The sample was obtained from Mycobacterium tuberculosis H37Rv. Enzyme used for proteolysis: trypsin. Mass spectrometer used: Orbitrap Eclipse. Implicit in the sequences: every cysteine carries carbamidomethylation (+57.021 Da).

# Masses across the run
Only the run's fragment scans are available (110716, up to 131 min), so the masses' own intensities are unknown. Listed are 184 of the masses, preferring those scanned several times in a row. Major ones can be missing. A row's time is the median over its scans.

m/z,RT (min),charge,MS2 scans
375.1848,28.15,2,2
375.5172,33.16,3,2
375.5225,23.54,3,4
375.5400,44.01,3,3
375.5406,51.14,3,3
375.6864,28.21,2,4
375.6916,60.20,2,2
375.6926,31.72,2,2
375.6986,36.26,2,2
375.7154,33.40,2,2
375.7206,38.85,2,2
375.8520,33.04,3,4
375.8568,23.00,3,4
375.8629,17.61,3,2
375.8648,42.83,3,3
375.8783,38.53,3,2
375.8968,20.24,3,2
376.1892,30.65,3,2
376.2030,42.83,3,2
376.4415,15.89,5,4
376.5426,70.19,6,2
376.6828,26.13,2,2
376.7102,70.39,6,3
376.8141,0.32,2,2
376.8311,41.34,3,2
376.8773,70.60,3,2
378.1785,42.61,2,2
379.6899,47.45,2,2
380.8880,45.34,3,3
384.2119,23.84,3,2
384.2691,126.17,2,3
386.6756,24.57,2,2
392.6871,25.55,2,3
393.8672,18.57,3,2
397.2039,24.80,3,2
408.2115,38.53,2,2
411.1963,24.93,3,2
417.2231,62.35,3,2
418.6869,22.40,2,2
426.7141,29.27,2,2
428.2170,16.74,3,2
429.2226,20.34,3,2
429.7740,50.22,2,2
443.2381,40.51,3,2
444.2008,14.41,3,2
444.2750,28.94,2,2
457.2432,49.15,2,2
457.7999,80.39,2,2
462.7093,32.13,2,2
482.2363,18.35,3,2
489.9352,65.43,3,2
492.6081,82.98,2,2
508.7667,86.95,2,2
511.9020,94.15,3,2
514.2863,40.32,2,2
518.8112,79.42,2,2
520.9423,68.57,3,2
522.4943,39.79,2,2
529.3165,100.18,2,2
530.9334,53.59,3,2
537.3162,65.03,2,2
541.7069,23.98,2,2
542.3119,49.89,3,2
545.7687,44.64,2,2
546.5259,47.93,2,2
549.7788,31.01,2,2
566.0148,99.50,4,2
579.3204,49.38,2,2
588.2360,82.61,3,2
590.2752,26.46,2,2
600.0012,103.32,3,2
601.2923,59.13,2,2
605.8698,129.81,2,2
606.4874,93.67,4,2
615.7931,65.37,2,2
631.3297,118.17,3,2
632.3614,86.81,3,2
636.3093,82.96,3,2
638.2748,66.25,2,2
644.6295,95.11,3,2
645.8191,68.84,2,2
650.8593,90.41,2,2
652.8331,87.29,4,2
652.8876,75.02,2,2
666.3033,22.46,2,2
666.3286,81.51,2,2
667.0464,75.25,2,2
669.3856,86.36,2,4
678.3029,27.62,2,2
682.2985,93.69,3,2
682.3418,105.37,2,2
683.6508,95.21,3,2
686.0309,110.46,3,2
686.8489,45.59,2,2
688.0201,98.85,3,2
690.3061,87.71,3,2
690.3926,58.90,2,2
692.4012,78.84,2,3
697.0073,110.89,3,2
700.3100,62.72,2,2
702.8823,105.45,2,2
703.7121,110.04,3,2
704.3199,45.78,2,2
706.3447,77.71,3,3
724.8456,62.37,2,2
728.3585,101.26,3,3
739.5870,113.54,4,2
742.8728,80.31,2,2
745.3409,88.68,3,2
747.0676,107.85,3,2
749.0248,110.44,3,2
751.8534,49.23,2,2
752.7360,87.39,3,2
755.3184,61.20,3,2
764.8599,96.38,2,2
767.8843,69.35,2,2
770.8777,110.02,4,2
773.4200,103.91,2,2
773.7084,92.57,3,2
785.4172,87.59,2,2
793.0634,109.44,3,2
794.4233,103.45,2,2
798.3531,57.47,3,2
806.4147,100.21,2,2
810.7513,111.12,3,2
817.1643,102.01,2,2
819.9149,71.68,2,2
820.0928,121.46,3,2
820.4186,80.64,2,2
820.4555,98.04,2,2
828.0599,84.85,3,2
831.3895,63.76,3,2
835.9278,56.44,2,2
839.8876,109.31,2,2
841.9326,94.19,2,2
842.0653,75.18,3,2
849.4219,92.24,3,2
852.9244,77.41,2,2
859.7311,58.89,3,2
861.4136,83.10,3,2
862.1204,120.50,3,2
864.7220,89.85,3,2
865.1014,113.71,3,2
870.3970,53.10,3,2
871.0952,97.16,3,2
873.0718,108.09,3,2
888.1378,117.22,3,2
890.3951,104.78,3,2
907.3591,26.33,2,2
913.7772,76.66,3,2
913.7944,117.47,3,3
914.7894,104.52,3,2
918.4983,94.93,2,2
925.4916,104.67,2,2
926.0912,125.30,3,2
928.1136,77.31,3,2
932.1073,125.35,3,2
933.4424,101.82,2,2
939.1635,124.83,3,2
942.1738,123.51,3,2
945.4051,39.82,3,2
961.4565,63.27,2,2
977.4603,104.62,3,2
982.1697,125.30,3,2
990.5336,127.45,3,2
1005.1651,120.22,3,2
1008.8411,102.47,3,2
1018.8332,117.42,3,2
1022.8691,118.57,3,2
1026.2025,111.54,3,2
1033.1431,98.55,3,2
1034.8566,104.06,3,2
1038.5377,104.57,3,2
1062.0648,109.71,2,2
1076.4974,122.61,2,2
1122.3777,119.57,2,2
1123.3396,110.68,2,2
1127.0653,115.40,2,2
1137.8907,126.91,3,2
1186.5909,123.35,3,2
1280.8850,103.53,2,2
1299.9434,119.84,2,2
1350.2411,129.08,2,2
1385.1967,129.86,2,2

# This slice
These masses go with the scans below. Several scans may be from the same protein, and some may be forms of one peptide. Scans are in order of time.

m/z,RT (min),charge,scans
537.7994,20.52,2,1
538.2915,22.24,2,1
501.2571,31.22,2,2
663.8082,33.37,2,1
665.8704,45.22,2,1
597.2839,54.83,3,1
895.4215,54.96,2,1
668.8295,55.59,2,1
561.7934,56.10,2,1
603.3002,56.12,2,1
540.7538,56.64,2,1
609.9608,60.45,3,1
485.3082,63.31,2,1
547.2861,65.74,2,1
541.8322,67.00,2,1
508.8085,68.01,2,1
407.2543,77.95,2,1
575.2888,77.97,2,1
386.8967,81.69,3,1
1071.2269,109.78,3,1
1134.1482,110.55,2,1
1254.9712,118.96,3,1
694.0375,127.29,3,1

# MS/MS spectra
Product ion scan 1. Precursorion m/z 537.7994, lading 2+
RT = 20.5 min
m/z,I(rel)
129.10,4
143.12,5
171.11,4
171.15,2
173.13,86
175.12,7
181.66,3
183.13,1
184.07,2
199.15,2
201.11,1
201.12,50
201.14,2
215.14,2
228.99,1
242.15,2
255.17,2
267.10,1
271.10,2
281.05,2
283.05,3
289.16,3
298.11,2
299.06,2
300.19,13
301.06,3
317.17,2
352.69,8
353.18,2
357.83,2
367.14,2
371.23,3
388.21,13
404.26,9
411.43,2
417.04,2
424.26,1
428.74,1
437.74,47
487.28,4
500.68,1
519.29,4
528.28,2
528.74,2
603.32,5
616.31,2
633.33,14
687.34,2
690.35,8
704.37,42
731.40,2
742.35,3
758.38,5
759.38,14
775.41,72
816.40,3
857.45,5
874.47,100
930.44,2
Top hit: TVVAANDTKR (prob. 0.99)
From: Large ribosomal subunit protein bL35 (rpmI, P9WH91)
Peak identities: {"143.12": "internal-VA-CO", "171.11": "internal-VA", "171.15": "internal-VV-CO", "173.13": "a2", "175.12": "y1", "199.15": "internal-VV", "201.12": "b2", "242.15": "internal-VAA", "300.19": "b3", "317.17": "y5 2+", "352.69": "y6 2+", "371.23": "b4", "388.21": "y7 2+", "404.26": "y3", "424.26": "b5-H2O", "437.74": "y8 2+", "487.28": "y9 2+", "519.29": "y4", "616.31": "y5-NH3", "633.33": "y5", "687.34": "y6-NH3", "704.37": "y6", "758.38": "y7-NH3", "775.41": "y7", "857.45": "y8-NH3", "874.47": "y8"}

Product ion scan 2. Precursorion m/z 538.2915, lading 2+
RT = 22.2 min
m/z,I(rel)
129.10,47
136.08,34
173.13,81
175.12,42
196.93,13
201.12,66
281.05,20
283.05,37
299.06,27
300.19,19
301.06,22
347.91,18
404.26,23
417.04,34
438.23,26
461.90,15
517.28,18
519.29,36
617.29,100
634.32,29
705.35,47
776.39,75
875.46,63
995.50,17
Compared with scan 1, this peptide measures about 0.98 Da heavier. The peaks in common include that scan's b2, b3, y1, y3 and y4. Shifted by that mass, divided by the ion's charge: scan 1's y6 to 705.35, y7 to 776.39, y8 to 875.46, y8 2+ to 438.23.
Top hit: TVVAAN[Deamidated]DTKR (prob. 0.99)
From: Large ribosomal subunit protein bL35 (rpmI, P9WH91)
Peak identities: {"173.13": "a2", "175.12": "y1", "201.12": "b2", "300.19": "b3", "404.26": "y3", "438.23": "y8 2+", "519.29": "y4", "617.29": "y5-NH3", "705.35": "y6", "776.39": "y7", "875.46": "y8"}

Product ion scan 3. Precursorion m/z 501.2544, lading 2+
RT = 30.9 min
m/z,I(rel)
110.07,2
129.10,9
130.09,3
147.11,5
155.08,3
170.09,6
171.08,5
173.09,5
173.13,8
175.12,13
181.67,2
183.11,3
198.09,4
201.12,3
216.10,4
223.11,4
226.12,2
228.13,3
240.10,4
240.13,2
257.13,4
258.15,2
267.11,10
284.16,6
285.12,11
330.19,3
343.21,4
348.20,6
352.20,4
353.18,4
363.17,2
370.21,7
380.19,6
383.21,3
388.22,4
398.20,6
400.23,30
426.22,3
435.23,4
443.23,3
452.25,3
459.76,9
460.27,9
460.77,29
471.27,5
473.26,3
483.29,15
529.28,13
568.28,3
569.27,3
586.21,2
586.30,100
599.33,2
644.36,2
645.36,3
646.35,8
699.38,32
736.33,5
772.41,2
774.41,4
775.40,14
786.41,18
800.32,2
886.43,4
Top hit: GGTSLGEGPAR (prob. 0.99)
From: PUTATIVE FLAVOPROTEIN (ERS007679_00937, A0A655HV25)
Peak identities: {"155.08": "internal-GP", "173.13": "internal-SL-CO", "175.12": "y1", "183.11": "internal-SL-H2O", "198.09": "b3-H2O", "201.12": "internal-SL", "216.10": "b3", "226.12": "internal-GPA", "240.13": "internal-SLG-H2O", "258.15": "internal-SLG", "285.12": "b4-H2O", "343.21": "y3", "383.21": "y4-NH3", "398.20": "b5-H2O", "400.23": "y4", "435.23": "y9-H2O 2+", "529.28": "y5", "568.28": "y6-H2O", "569.27": "y6-NH3", "586.30": "y6", "699.38": "y7", "786.41": "y8"}

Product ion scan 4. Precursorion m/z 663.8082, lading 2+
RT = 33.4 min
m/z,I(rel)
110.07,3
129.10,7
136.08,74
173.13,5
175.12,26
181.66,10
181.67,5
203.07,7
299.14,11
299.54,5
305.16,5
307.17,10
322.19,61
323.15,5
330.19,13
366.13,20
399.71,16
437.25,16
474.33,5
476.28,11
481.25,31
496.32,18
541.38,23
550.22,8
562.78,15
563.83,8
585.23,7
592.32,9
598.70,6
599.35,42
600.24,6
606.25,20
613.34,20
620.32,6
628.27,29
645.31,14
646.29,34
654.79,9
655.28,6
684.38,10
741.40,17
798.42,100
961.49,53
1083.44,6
Top hit: SDYYGGAHTTVR (prob. 0.99)
From: Medium/long-chain-fatty-acid--CoA ligase FadD6 (fadD6, O05307)
Peak identities: {"110.07": "imm(H)", "136.08": "imm(Y)", "175.12": "y1", "203.07": "b2", "323.15": "internal-GGAH", "366.13": "b3", "399.71": "y8 2+", "476.28": "y4", "481.25": "y9 2+", "562.78": "y10 2+", "613.34": "y5", "684.38": "y6", "741.40": "y7", "798.42": "y8", "961.49": "y9"}

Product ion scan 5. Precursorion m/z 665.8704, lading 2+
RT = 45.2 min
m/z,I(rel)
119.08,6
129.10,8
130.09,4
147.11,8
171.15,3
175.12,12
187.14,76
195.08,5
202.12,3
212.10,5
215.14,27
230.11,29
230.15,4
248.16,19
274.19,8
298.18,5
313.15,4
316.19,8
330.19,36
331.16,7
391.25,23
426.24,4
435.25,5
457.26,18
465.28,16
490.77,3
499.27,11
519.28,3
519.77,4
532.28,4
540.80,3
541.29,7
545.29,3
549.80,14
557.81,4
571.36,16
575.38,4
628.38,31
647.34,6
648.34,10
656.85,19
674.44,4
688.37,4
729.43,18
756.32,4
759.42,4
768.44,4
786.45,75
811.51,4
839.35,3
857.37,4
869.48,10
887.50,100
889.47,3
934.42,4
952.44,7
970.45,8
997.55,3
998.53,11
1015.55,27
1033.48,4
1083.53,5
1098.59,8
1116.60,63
Top hit: TITQTGTGPTVVR (prob. 0.99)
From: PUTATIVE FLAVOPROTEIN (ERS007679_00937, A0A655HV25)
Peak identities: {"175.12": "y1", "187.14": "a2", "202.12": "internal-TQ-CO", "212.10": "internal-TQ-H2O", "215.14": "b2", "230.11": "internal-TQ", "274.19": "y2", "298.18": "b3-H2O", "313.15": "internal-GTGP", "316.19": "b3", "331.16": "internal-TQT", "426.24": "b4-H2O", "435.25": "y9-H2O 2+", "499.27": "y10-H2O 2+", "545.29": "b5", "549.80": "y11-H2O 2+", "571.36": "y5", "628.38": "y6", "729.43": "y7", "768.44": "y8-H2O", "786.45": "y8", "869.48": "y9-H2O", "887.50": "y9", "997.55": "y10-H2O", "998.53": "y10-NH3", "1015.55": "y10", "1098.59": "y11-H2O", "1116.60": "y11"}

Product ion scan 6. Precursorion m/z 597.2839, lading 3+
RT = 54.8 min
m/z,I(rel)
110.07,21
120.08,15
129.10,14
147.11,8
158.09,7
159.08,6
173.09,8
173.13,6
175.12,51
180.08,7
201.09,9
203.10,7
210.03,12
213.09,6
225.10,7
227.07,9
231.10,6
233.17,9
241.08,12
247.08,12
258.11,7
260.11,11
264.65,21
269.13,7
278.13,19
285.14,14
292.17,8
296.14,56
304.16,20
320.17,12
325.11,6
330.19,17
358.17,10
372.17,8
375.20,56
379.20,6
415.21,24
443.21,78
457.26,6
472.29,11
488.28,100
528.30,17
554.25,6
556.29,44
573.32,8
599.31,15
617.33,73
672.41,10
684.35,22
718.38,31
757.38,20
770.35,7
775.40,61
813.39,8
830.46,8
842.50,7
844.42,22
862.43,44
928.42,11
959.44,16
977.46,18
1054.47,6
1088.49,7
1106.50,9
Top hit: ASHFIQEDSGTELAER (prob. 0.99)
From: Haloalkane dehalogenase 1 (dhmA1, P9WMS3)
Peak identities: {"110.07": "imm(H)", "120.08": "imm(F)", "158.09": "y1-NH3", "159.08": "b2", "173.09": "internal-AE-CO", "175.12": "y1", "201.09": "internal-AE", "203.10": "internal-TE-CO", "213.09": "internal-TE-H2O", "225.10": "internal-SH", "231.10": "internal-TE", "258.11": "internal-QE", "278.13": "b3-H2O", "285.14": "internal-HF", "296.14": "b3", "304.16": "y2", "358.17": "y3-NH3", "372.17": "internal-SHF", "375.20": "y3", "379.20": "y7-H2O 2+", "415.21": "a4", "443.21": "b4", "488.28": "y4", "528.30": "a5", "556.29": "b5", "599.31": "y5-H2O", "617.33": "y5", "684.35": "b6", "718.38": "y6", "757.38": "y7-H2O", "775.40": "y7", "813.39": "b7", "844.42": "y8-H2O", "862.43": "y8", "928.42": "b8", "959.44": "y9-H2O", "977.46": "y9", "1054.47": "b10-H2O", "1088.49": "y10-H2O", "1106.50": "y10"}

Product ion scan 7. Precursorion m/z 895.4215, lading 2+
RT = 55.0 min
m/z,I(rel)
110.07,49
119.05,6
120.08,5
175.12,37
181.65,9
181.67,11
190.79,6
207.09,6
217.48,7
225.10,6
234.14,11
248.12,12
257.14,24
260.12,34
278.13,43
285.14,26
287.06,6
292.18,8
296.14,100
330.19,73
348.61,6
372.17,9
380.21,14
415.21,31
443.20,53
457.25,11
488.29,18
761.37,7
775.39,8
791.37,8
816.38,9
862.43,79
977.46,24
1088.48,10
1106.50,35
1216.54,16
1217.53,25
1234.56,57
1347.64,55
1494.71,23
The same neutral mass as scan 6, at another charge and at about the same time. Shared peaks include scan 6's b3, b4, y1, y4, y7, y8, y9 and y10.
Top hit: ASHFIQEDSGTELAER (prob. 0.99)
From: Haloalkane dehalogenase 1 (dhmA1, P9WMS3)
Peak identities: {"110.07": "imm(H)", "120.08": "imm(F)", "175.12": "y1", "207.09": "internal-SH-H2O", "225.10": "internal-SH", "257.14": "internal-HF-CO", "278.13": "b3-H2O", "285.14": "internal-HF", "296.14": "b3", "372.17": "internal-SHF", "415.21": "a4", "443.20": "b4", "488.29": "y4", "775.39": "y7", "816.38": "y14 2+", "862.43": "y8", "977.46": "y9", "1088.48": "y10-H2O", "1106.50": "y10", "1216.54": "y11-H2O", "1217.53": "y11-NH3", "1234.56": "y11", "1347.64": "y12", "1494.71": "y13"}

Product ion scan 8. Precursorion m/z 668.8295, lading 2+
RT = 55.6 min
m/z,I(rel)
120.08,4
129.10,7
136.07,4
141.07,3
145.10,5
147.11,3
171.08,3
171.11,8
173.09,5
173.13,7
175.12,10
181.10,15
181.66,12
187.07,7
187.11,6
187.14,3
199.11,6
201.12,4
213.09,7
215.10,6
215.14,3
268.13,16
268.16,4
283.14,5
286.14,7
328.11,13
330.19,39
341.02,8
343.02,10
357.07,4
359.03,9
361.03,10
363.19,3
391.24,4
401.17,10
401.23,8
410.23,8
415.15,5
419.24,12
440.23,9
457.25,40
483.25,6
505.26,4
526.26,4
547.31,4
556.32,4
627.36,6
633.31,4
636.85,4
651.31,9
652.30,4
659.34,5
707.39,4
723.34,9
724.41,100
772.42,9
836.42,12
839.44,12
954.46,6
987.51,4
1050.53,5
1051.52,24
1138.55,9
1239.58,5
Top hit: PTSPDDPAVPANR (prob. 0.99)
From: Haloalkane dehalogenase 1 (dhmA1, P9WMS3)
Peak identities: {"171.11": "a2", "175.12": "y1", "181.10": "b2-H2O", "199.11": "b2", "213.09": "internal-PD", "268.13": "b3-H2O", "283.14": "internal-PAN", "286.14": "b3", "328.11": "internal-PDD", "401.17": "internal-TSPD", "415.15": "internal-SPDD", "440.23": "y4-NH3", "457.25": "y4", "526.26": "y10 2+", "556.32": "y5", "627.36": "y6", "707.39": "y7-NH3", "724.41": "y7", "839.44": "y8", "954.46": "y9", "1051.52": "y10", "1138.55": "y11", "1239.58": "y12"}

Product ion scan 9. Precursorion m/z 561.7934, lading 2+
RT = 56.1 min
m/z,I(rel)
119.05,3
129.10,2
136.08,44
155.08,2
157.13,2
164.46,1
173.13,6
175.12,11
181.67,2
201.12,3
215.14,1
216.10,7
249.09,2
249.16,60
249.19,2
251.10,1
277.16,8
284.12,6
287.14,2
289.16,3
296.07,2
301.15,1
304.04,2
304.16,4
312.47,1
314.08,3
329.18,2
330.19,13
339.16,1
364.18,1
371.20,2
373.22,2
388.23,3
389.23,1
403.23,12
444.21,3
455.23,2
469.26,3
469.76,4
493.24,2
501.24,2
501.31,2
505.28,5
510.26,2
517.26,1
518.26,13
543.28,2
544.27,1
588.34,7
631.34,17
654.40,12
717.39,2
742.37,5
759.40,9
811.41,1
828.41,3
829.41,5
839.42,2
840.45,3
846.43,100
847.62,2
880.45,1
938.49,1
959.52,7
Top hit: YISQIDVER (prob. 0.99)
From: Small ribosomal subunit protein uS15 (rpsO, P9WH55)
Peak identities: {"136.08": "imm(Y)", "173.13": "internal-IS-CO", "175.12": "y1", "201.12": "internal-IS", "216.10": "internal-SQ", "249.16": "a2", "277.16": "b2", "287.14": "y2-NH3", "304.16": "y2", "329.18": "internal-ISQ", "364.18": "b3", "371.20": "y6-H2O 2+", "403.23": "y3", "444.21": "internal-SQID", "518.26": "y4", "631.34": "y5", "742.37": "y6-NH3", "759.40": "y6", "829.41": "y7-NH3", "846.43": "y7", "959.52": "y8"}

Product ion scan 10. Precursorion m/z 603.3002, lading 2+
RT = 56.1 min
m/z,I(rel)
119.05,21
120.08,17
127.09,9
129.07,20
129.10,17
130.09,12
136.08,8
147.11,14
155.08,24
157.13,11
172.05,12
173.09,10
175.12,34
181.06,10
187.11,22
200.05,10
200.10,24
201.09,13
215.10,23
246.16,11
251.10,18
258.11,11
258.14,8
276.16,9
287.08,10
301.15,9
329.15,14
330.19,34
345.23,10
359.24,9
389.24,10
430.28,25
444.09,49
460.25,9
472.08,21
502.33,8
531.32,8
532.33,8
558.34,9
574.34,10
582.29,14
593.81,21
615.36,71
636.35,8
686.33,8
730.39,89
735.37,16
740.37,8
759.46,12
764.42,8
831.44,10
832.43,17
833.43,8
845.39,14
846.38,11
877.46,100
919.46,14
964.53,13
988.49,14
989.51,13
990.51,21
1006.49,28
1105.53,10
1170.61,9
Top hit: AGAEFDGQALAR (prob. 0.99)
From: Medium/long-chain-fatty-acid--CoA ligase FadD6 (fadD6, O05307)
Peak identities: {"120.08": "imm(F)", "129.07": "b2", "173.09": "internal-AE-CO", "175.12": "y1", "200.10": "b3", "201.09": "internal-AE", "246.16": "y2", "258.11": "internal-GAE", "301.15": "a4", "329.15": "b4", "359.24": "y3", "430.28": "y4", "558.34": "y5", "615.36": "y6", "730.39": "y7", "877.46": "y8", "988.49": "y9-H2O", "1006.49": "y9"}

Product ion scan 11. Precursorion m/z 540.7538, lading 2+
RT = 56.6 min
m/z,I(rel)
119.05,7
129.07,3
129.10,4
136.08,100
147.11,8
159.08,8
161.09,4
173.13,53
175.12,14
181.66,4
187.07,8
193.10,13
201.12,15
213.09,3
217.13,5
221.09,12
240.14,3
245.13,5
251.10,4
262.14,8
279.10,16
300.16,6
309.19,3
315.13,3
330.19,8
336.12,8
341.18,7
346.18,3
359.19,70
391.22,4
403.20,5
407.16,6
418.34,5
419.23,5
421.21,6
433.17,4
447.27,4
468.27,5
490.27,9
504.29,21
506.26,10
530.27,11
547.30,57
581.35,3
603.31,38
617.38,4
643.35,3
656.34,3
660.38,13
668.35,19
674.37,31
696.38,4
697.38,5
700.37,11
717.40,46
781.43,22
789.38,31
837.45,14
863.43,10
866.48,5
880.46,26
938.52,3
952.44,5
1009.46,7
Top hit: AGYDAPFPDK (prob. 0.99)
From: Haloalkane dehalogenase 1 (dhmA1, P9WMS3)
Peak identities: {"129.07": "b2", "129.10": "y1-H2O", "136.08": "imm(Y)", "147.11": "y1", "262.14": "y2", "336.12": "internal-GYD", "341.18": "y3-H2O", "359.19": "y3", "407.16": "b4", "506.26": "y4", "603.31": "y5", "656.34": "y6-H2O", "789.38": "y7", "952.44": "y8", "1009.46": "y9"}

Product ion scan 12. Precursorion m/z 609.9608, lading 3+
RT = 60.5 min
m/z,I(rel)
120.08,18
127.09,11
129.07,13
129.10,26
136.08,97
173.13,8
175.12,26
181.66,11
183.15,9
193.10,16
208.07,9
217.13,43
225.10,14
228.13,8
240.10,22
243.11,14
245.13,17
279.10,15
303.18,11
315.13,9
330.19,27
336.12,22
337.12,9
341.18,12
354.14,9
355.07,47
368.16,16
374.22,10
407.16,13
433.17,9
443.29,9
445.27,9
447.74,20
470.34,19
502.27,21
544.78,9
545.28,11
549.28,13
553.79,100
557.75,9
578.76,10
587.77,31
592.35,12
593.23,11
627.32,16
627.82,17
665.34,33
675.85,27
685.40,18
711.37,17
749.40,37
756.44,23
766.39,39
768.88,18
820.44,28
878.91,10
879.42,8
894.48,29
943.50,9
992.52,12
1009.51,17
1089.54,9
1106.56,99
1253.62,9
Relative to scan 11, the neutral mass is about 747.37 Da heavier. The peaks in common include that scan's b2 and b4. Moved by the same mass: that scan's y1 to 894.48 (y8 here), y2 to 1009.51 (y9 here), y3 to 1106.56 (y10 here), y4 to 1253.62 (y11 here).
Top hit: AGYDAPFPDKTYQAGAR (prob. 0.99)
From: Haloalkane dehalogenase 1 (dhmA1, P9WMS3)
Peak identities: {"120.08": "imm(F)", "129.07": "b2", "136.08": "imm(Y)", "175.12": "y1", "217.13": "internal-PF-CO", "245.13": "internal-PF", "279.10": "internal-YD", "303.18": "y3", "336.12": "internal-GYD", "341.18": "internal-PDK", "374.22": "y4", "407.16": "b4", "447.74": "y8 2+", "502.27": "y5", "544.78": "y10-H2O 2+", "545.28": "y10-H2O 2+ isotope", "553.79": "y10 2+", "627.32": "y11 2+", "627.82": "y11 2+ isotope", "665.34": "y6", "675.85": "y12 2+", "711.37": "y13 2+", "766.39": "y7", "768.88": "y14 2+", "878.91": "y16 2+", "894.48": "y8", "1009.51": "y9", "1089.54": "y10-NH3", "1106.56": "y10", "1253.62": "y11"}

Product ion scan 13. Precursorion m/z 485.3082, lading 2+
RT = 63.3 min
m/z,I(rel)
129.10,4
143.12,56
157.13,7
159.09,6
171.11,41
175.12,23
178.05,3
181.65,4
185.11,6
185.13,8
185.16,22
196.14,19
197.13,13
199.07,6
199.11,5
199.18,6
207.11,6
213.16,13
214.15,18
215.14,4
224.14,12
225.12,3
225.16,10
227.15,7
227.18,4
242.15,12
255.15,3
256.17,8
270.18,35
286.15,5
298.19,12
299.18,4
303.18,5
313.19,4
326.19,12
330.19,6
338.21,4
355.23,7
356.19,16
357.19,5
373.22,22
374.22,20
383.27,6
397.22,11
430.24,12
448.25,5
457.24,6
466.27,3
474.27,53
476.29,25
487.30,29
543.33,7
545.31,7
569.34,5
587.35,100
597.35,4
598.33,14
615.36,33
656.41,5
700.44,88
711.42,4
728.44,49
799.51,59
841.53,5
Top hit: AVVLITPTR (prob. 0.99)
From: Conserved protein (Rv1875, O07754)
Peak identities: {"143.12": "a2", "171.11": "b2", "175.12": "y1", "185.16": "internal-VL-CO", "197.13": "internal-IT-H2O", "199.11": "internal-TP", "199.18": "internal-LI-CO", "213.16": "internal-VL", "215.14": "internal-IT", "227.18": "internal-LI", "270.18": "b3", "356.19": "y3-NH3", "373.22": "y3", "383.27": "b4", "457.24": "y4-NH3", "474.27": "y4", "569.34": "y5-H2O", "587.35": "y5", "700.44": "y6", "799.51": "y7"}
Probable co-eluting peptide: QLLQLAQR (2+), giving b2 242.15, y2 303.18, b3 355.23, y3 374.22, y4 487.30, y5 615.36, y6 728.44, y7 841.53

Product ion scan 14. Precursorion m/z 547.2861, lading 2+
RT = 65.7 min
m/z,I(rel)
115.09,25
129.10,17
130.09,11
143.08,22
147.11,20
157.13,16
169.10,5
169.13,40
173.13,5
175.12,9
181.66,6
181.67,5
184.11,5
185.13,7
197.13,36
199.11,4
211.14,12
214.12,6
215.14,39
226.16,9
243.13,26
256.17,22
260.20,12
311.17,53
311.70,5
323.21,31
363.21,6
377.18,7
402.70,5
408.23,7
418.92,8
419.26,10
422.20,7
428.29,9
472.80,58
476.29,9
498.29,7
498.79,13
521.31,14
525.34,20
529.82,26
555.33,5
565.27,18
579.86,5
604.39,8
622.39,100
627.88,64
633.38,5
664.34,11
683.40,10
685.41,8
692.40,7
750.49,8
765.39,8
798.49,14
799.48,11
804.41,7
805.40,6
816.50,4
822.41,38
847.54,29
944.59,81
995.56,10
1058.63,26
Top hit: ASIGTVFQDR (prob. 0.90)
From: Medium/long-chain-fatty-acid--CoA ligase FadD6 (fadD6, O05307)
Peak identities: {"175.12": "y1", "311.17": "b4-H2O", "402.70": "y7-H2O 2+", "565.27": "y4", "664.34": "y5", "765.39": "y6", "805.40": "y7-NH3", "822.41": "y7"}
Probable co-eluting peptide: AALEPVNPPKPPPAIK (3+), giving b2 143.08, y1 147.11, b3 256.17, y2 260.20, y4 428.29, y5 525.34, y6 622.39, y7 750.49, y8 847.54, y9 944.59, y10 1058.63

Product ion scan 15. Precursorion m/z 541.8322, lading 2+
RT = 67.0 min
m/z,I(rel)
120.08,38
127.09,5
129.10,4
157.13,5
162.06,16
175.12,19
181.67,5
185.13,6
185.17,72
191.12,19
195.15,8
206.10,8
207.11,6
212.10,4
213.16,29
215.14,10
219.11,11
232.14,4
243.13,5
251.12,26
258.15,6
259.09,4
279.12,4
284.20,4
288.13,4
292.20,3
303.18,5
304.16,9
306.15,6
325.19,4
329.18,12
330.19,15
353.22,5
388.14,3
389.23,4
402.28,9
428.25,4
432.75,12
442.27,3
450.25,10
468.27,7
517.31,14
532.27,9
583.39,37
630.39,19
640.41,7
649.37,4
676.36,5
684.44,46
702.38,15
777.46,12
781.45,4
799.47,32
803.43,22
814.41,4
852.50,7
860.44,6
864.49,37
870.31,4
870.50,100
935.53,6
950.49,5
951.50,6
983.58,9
Top hit: VLADTPVIVR (prob. 0.99)
From: Medium/long-chain-fatty-acid--CoA ligase FadD6 (fadD6, O05307)
Peak identities: {"157.13": "internal-LA-CO", "175.12": "y1", "185.13": "internal-LA", "185.17": "a2", "195.15": "b2-H2O", "213.16": "b2", "284.20": "b3", "292.20": "y5 2+", "583.39": "y5", "684.44": "y6", "781.45": "y7-H2O", "799.47": "y7", "852.50": "y8-H2O", "870.50": "y8", "983.58": "y9"}
Probable co-eluting peptide: FASFIDKVR (2+), giving b2 219.11, y3 402.28, y4 517.31, y5 630.39, y6 777.46, y7 864.49, y8 935.53

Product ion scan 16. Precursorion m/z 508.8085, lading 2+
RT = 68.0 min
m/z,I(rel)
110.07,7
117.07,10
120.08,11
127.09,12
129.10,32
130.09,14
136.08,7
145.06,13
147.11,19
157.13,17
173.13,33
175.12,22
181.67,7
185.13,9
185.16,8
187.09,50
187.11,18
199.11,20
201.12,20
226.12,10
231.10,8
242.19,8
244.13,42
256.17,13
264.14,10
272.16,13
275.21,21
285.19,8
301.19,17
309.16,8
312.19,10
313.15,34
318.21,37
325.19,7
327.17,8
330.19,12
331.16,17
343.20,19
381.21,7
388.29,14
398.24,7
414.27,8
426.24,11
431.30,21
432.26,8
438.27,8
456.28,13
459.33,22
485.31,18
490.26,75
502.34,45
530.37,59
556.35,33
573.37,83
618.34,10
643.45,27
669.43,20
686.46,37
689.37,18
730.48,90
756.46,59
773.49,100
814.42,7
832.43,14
Top hit: ISAALVISSR (prob. 0.45); alternatively something else (prob. 0.55)
From: Uncharacterized protein (ERS007703_02576, A0A0U0RGM8), if the peptide is right
Peak identities: {"173.13": "a2", "175.12": "y1", "201.12": "b2", "272.16": "b3", "325.19": "b4-H2O", "343.20": "b4", "438.27": "b5-H2O", "456.28": "b5"}

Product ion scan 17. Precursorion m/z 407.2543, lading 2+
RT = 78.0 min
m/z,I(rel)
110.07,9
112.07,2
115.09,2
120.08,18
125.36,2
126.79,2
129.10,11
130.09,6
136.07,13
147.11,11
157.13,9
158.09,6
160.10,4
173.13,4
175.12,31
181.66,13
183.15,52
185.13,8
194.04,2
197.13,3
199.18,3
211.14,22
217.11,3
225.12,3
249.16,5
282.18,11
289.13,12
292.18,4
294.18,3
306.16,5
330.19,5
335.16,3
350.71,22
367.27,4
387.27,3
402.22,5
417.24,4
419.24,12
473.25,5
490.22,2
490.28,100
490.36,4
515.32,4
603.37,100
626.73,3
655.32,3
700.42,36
Top hit: LPLAIMR (prob. 0.99)
From: Putative amidase AmiC (amiC, P9WQ95)
Peak identities: {"157.13": "internal-LA-CO", "158.09": "y1-NH3", "175.12": "y1", "183.15": "a2", "185.13": "internal-LA", "211.14": "b2", "282.18": "internal-PLA", "289.13": "y2-NH3", "306.16": "y2", "350.71": "y6 2+", "402.22": "y3-NH3", "419.24": "y3", "473.25": "y4-NH3", "490.28": "y4", "603.37": "y5", "700.42": "y6"}

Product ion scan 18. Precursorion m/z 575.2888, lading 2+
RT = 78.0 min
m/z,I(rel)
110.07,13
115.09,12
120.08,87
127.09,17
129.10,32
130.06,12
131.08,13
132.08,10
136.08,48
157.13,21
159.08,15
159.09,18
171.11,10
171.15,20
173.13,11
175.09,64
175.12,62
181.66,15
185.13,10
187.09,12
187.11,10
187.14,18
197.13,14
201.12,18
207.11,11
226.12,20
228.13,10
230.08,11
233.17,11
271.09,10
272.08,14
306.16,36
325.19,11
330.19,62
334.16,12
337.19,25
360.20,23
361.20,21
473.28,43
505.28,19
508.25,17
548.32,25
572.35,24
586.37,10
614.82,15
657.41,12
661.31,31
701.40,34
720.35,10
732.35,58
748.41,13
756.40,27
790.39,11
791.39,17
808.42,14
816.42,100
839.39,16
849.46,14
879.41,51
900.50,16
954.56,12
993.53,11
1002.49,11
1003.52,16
Top hit: FWDEVIANR (prob. 0.99)
From: Medium/long-chain-fatty-acid--CoA ligase FadD6 (fadD6, O05307)
Peak identities: {"120.08": "imm(F)", "159.09": "imm(W)", "175.12": "y1", "306.16": "a2", "334.16": "b2", "360.20": "y3", "473.28": "y4", "572.35": "y5", "701.40": "y6", "790.39": "b6", "816.42": "y7", "1002.49": "y8"}

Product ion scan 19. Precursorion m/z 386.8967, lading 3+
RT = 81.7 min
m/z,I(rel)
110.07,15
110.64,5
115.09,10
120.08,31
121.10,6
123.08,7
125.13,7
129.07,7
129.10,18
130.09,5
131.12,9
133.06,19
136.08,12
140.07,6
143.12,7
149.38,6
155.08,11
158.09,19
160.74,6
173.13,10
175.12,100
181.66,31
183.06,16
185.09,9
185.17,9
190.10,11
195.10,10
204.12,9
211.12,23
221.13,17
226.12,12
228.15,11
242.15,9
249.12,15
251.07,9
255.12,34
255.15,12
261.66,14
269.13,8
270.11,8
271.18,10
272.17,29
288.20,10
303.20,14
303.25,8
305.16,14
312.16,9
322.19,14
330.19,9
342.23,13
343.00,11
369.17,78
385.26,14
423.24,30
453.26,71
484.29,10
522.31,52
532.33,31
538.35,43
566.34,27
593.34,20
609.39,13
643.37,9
Top hit: ARPQLAVTFR (prob. 0.99)
From: Conserved protein (Rv1875, O07754)
Peak identities: {"120.08": "imm(F)", "158.09": "y1-NH3", "175.12": "y1", "211.12": "b2-NH3", "228.15": "b2", "305.16": "y2-NH3", "322.19": "y2", "423.24": "y3", "453.26": "b4", "522.31": "y4", "538.35": "a5", "566.34": "b5", "593.34": "y5"}

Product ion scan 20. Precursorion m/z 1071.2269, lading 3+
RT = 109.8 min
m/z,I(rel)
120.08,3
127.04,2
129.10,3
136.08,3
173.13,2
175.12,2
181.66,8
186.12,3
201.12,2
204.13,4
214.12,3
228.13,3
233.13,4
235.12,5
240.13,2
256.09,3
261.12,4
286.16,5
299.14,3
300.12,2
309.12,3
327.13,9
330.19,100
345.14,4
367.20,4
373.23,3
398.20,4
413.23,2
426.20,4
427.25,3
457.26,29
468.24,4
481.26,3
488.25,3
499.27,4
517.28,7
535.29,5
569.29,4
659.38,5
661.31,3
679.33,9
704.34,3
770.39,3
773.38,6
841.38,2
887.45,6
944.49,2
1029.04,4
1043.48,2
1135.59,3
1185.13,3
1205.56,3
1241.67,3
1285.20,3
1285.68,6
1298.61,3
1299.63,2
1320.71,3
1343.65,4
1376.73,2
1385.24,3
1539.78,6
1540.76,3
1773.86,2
Top hit: ADGTVQASLVNVGLLPHPVSGEPSLGFTTYGK (prob. 0.90)
From: Conserved protein (Rv1875, O07754)
Peak identities: {"120.08": "imm(F)", "129.10": "y1-H2O", "136.08": "imm(Y)", "186.12": "y2-H2O", "204.13": "y2", "327.13": "b4-H2O", "345.14": "b4", "367.20": "y3", "426.20": "b5-H2O", "468.24": "y4", "569.29": "y5", "770.39": "y15 2+", "773.38": "y7", "887.45": "y17 2+", "1029.04": "y20 2+", "1135.59": "y22 2+", "1185.13": "y23 2+", "1241.67": "y24 2+", "1285.20": "y25 2+", "1320.71": "y26 2+", "1343.65": "y13", "1539.78": "y15", "1773.86": "y17"}

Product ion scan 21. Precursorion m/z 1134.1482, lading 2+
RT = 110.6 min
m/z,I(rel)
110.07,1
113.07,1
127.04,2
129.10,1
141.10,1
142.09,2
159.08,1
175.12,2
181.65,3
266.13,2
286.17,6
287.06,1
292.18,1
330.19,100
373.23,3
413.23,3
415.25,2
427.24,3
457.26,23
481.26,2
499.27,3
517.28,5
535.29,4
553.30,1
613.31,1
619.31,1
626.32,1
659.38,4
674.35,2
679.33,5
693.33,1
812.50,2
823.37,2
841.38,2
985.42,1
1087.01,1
Top hit: unassigned

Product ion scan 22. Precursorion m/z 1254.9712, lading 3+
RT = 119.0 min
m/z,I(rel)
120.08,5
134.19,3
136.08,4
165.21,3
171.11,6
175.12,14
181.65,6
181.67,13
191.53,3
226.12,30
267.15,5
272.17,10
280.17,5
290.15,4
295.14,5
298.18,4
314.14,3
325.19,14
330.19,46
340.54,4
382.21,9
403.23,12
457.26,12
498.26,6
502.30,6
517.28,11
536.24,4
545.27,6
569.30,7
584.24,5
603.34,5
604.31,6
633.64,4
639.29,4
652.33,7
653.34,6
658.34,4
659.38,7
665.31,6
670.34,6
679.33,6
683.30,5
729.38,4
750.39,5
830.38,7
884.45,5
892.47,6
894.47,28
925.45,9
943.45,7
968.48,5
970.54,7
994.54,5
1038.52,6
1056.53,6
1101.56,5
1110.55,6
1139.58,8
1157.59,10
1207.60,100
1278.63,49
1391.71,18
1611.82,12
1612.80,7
Top hit: FFGTYDVLLTPTVAEATPQVGYLAPTDYQTVLDR picked at isotope +1 (prob. 0.99)
From: Putative amidase AmiC (amiC, P9WQ95)
Peak identities: {"120.08": "imm(F)", "136.08": "imm(Y)", "171.11": "internal-VA", "175.12": "y1", "226.12": "internal-PQ", "267.15": "a2", "280.17": "internal-PTV-H2O", "290.15": "y2", "295.14": "b2", "298.18": "internal-PTV", "314.14": "internal-PTD", "325.19": "internal-PQV", "382.21": "internal-PQVG", "403.23": "y3", "498.26": "internal-PTVAE", "502.30": "y4", "545.27": "internal-PQVGY", "603.34": "y5", "604.31": "y10 2+", "830.38": "b7", "894.47": "y7", "925.45": "b8-H2O", "943.45": "b8", "968.48": "y17 2+", "1038.52": "b9-H2O", "1056.53": "b9", "1110.55": "y9", "1139.58": "b10-H2O", "1157.59": "b10", "1207.60": "y10", "1278.63": "y11", "1391.71": "y12", "1611.82": "y14"}

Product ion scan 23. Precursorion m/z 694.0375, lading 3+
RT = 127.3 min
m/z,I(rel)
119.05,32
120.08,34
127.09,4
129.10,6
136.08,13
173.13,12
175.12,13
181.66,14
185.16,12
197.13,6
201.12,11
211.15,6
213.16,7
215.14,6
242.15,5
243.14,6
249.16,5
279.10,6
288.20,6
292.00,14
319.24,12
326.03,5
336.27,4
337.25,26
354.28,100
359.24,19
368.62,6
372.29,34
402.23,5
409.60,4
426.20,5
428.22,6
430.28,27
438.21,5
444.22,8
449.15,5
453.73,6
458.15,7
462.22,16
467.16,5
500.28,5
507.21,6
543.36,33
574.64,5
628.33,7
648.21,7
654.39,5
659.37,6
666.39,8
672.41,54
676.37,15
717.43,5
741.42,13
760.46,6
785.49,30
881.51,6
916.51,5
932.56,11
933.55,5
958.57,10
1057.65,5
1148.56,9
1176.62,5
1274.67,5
Top hit: SLIQADIYDEFLELAAIR (prob. 0.99)
From: Probable aldehyde dehydrogenase (Rv0458, P9WNY1)
Peak identities: {"120.08": "imm(F)", "136.08": "imm(Y)", "173.13": "a2", "175.12": "y1", "201.12": "b2", "288.20": "y2", "359.24": "y3", "428.22": "internal-IQAD", "430.28": "y4", "507.21": "internal-DIYD", "543.36": "y5", "628.33": "b6", "654.39": "y6-H2O", "672.41": "y6", "741.42": "b7", "785.49": "y7", "932.56": "y8", "1148.56": "b10", "1176.62": "y10"}

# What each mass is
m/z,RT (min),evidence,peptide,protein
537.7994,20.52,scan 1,TVVAANDTKR,rpmI
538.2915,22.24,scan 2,TVVAAN[Deamidated]DTKR,rpmI
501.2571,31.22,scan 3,GGTSLGEGPAR,PUTATIVE FLAVOPROTEIN (A0A655HV25)
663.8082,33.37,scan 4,SDYYGGAHTTVR,fadD6
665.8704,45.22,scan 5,TITQTGTGPTVVR,PUTATIVE FLAVOPROTEIN (A0A655HV25)
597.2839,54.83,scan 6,ASHFIQEDSGTELAER,dhmA1
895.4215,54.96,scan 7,ASHFIQEDSGTELAER,dhmA1
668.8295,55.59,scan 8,PTSPDDPAVPANR,dhmA1
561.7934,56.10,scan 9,YISQIDVER,rpsO
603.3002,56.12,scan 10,AGAEFDGQALAR,fadD6
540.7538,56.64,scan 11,AGYDAPFPDK,dhmA1
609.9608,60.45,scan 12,AGYDAPFPDKTYQAGAR,dhmA1
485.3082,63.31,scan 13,AVVLITPTR,Conserved protein (O07754)
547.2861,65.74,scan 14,ASIGTVFQDR,fadD6
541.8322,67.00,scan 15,VLADTPVIVR,fadD6
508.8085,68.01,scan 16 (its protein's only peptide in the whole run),ISAALVISSR (only a guess),"Uncharacterized protein (A0A0U0RGM8), if the peptide is right (rests on one peptide)"
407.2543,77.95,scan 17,LPLAIMR,amiC
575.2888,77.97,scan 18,FWDEVIANR,fadD6
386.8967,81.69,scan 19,ARPQLAVTFR,Conserved protein (O07754)
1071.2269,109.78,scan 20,ADGTVQASLVNVGLLPHPVSGEPSLGFTTYGK,Conserved protein (O07754)
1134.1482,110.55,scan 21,no label,-
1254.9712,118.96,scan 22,FFGTYDVLLTPTVAEATPQVGYLAPTDYQTVLDR picked at isotope +1,amiC
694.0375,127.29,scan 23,SLIQADIYDEFLELAAIR,Rv0458

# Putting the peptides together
- Scans 3 and 5: 2 peptides of PUTATIVE FLAVOPROTEIN (ERS007679_00937, A0A655HV25). These scans cover residues 300-312 and 366-376 of its 529 residues.
- Scans 4, 10, 14, 15 and 18: 5 peptides of Medium/long-chain-fatty-acid--CoA ligase FadD6 (fadD6, O05307). These scans cover residues 2-13, 24-33, 47-56, 281-289 and 510-521 of its 597 residues.
- Scans 6, 7, 8, 11 and 12: 4 peptides of Haloalkane dehalogenase 1 (dhmA1, P9WMS3). These scans cover residues 194-210, 217-229 and 277-292 of its 300 residues.
- Scans 13, 19 and 20: 3 peptides of Conserved protein (Rv1875, O07754). These scans cover residues 25-56, 64-73 and 134-142 of its 147 residues.
- Scans 17 and 22: 2 peptides of Putative amidase AmiC (amiC, P9WQ95). These scans cover residues 354-360 and 371-404 of its 473 residues.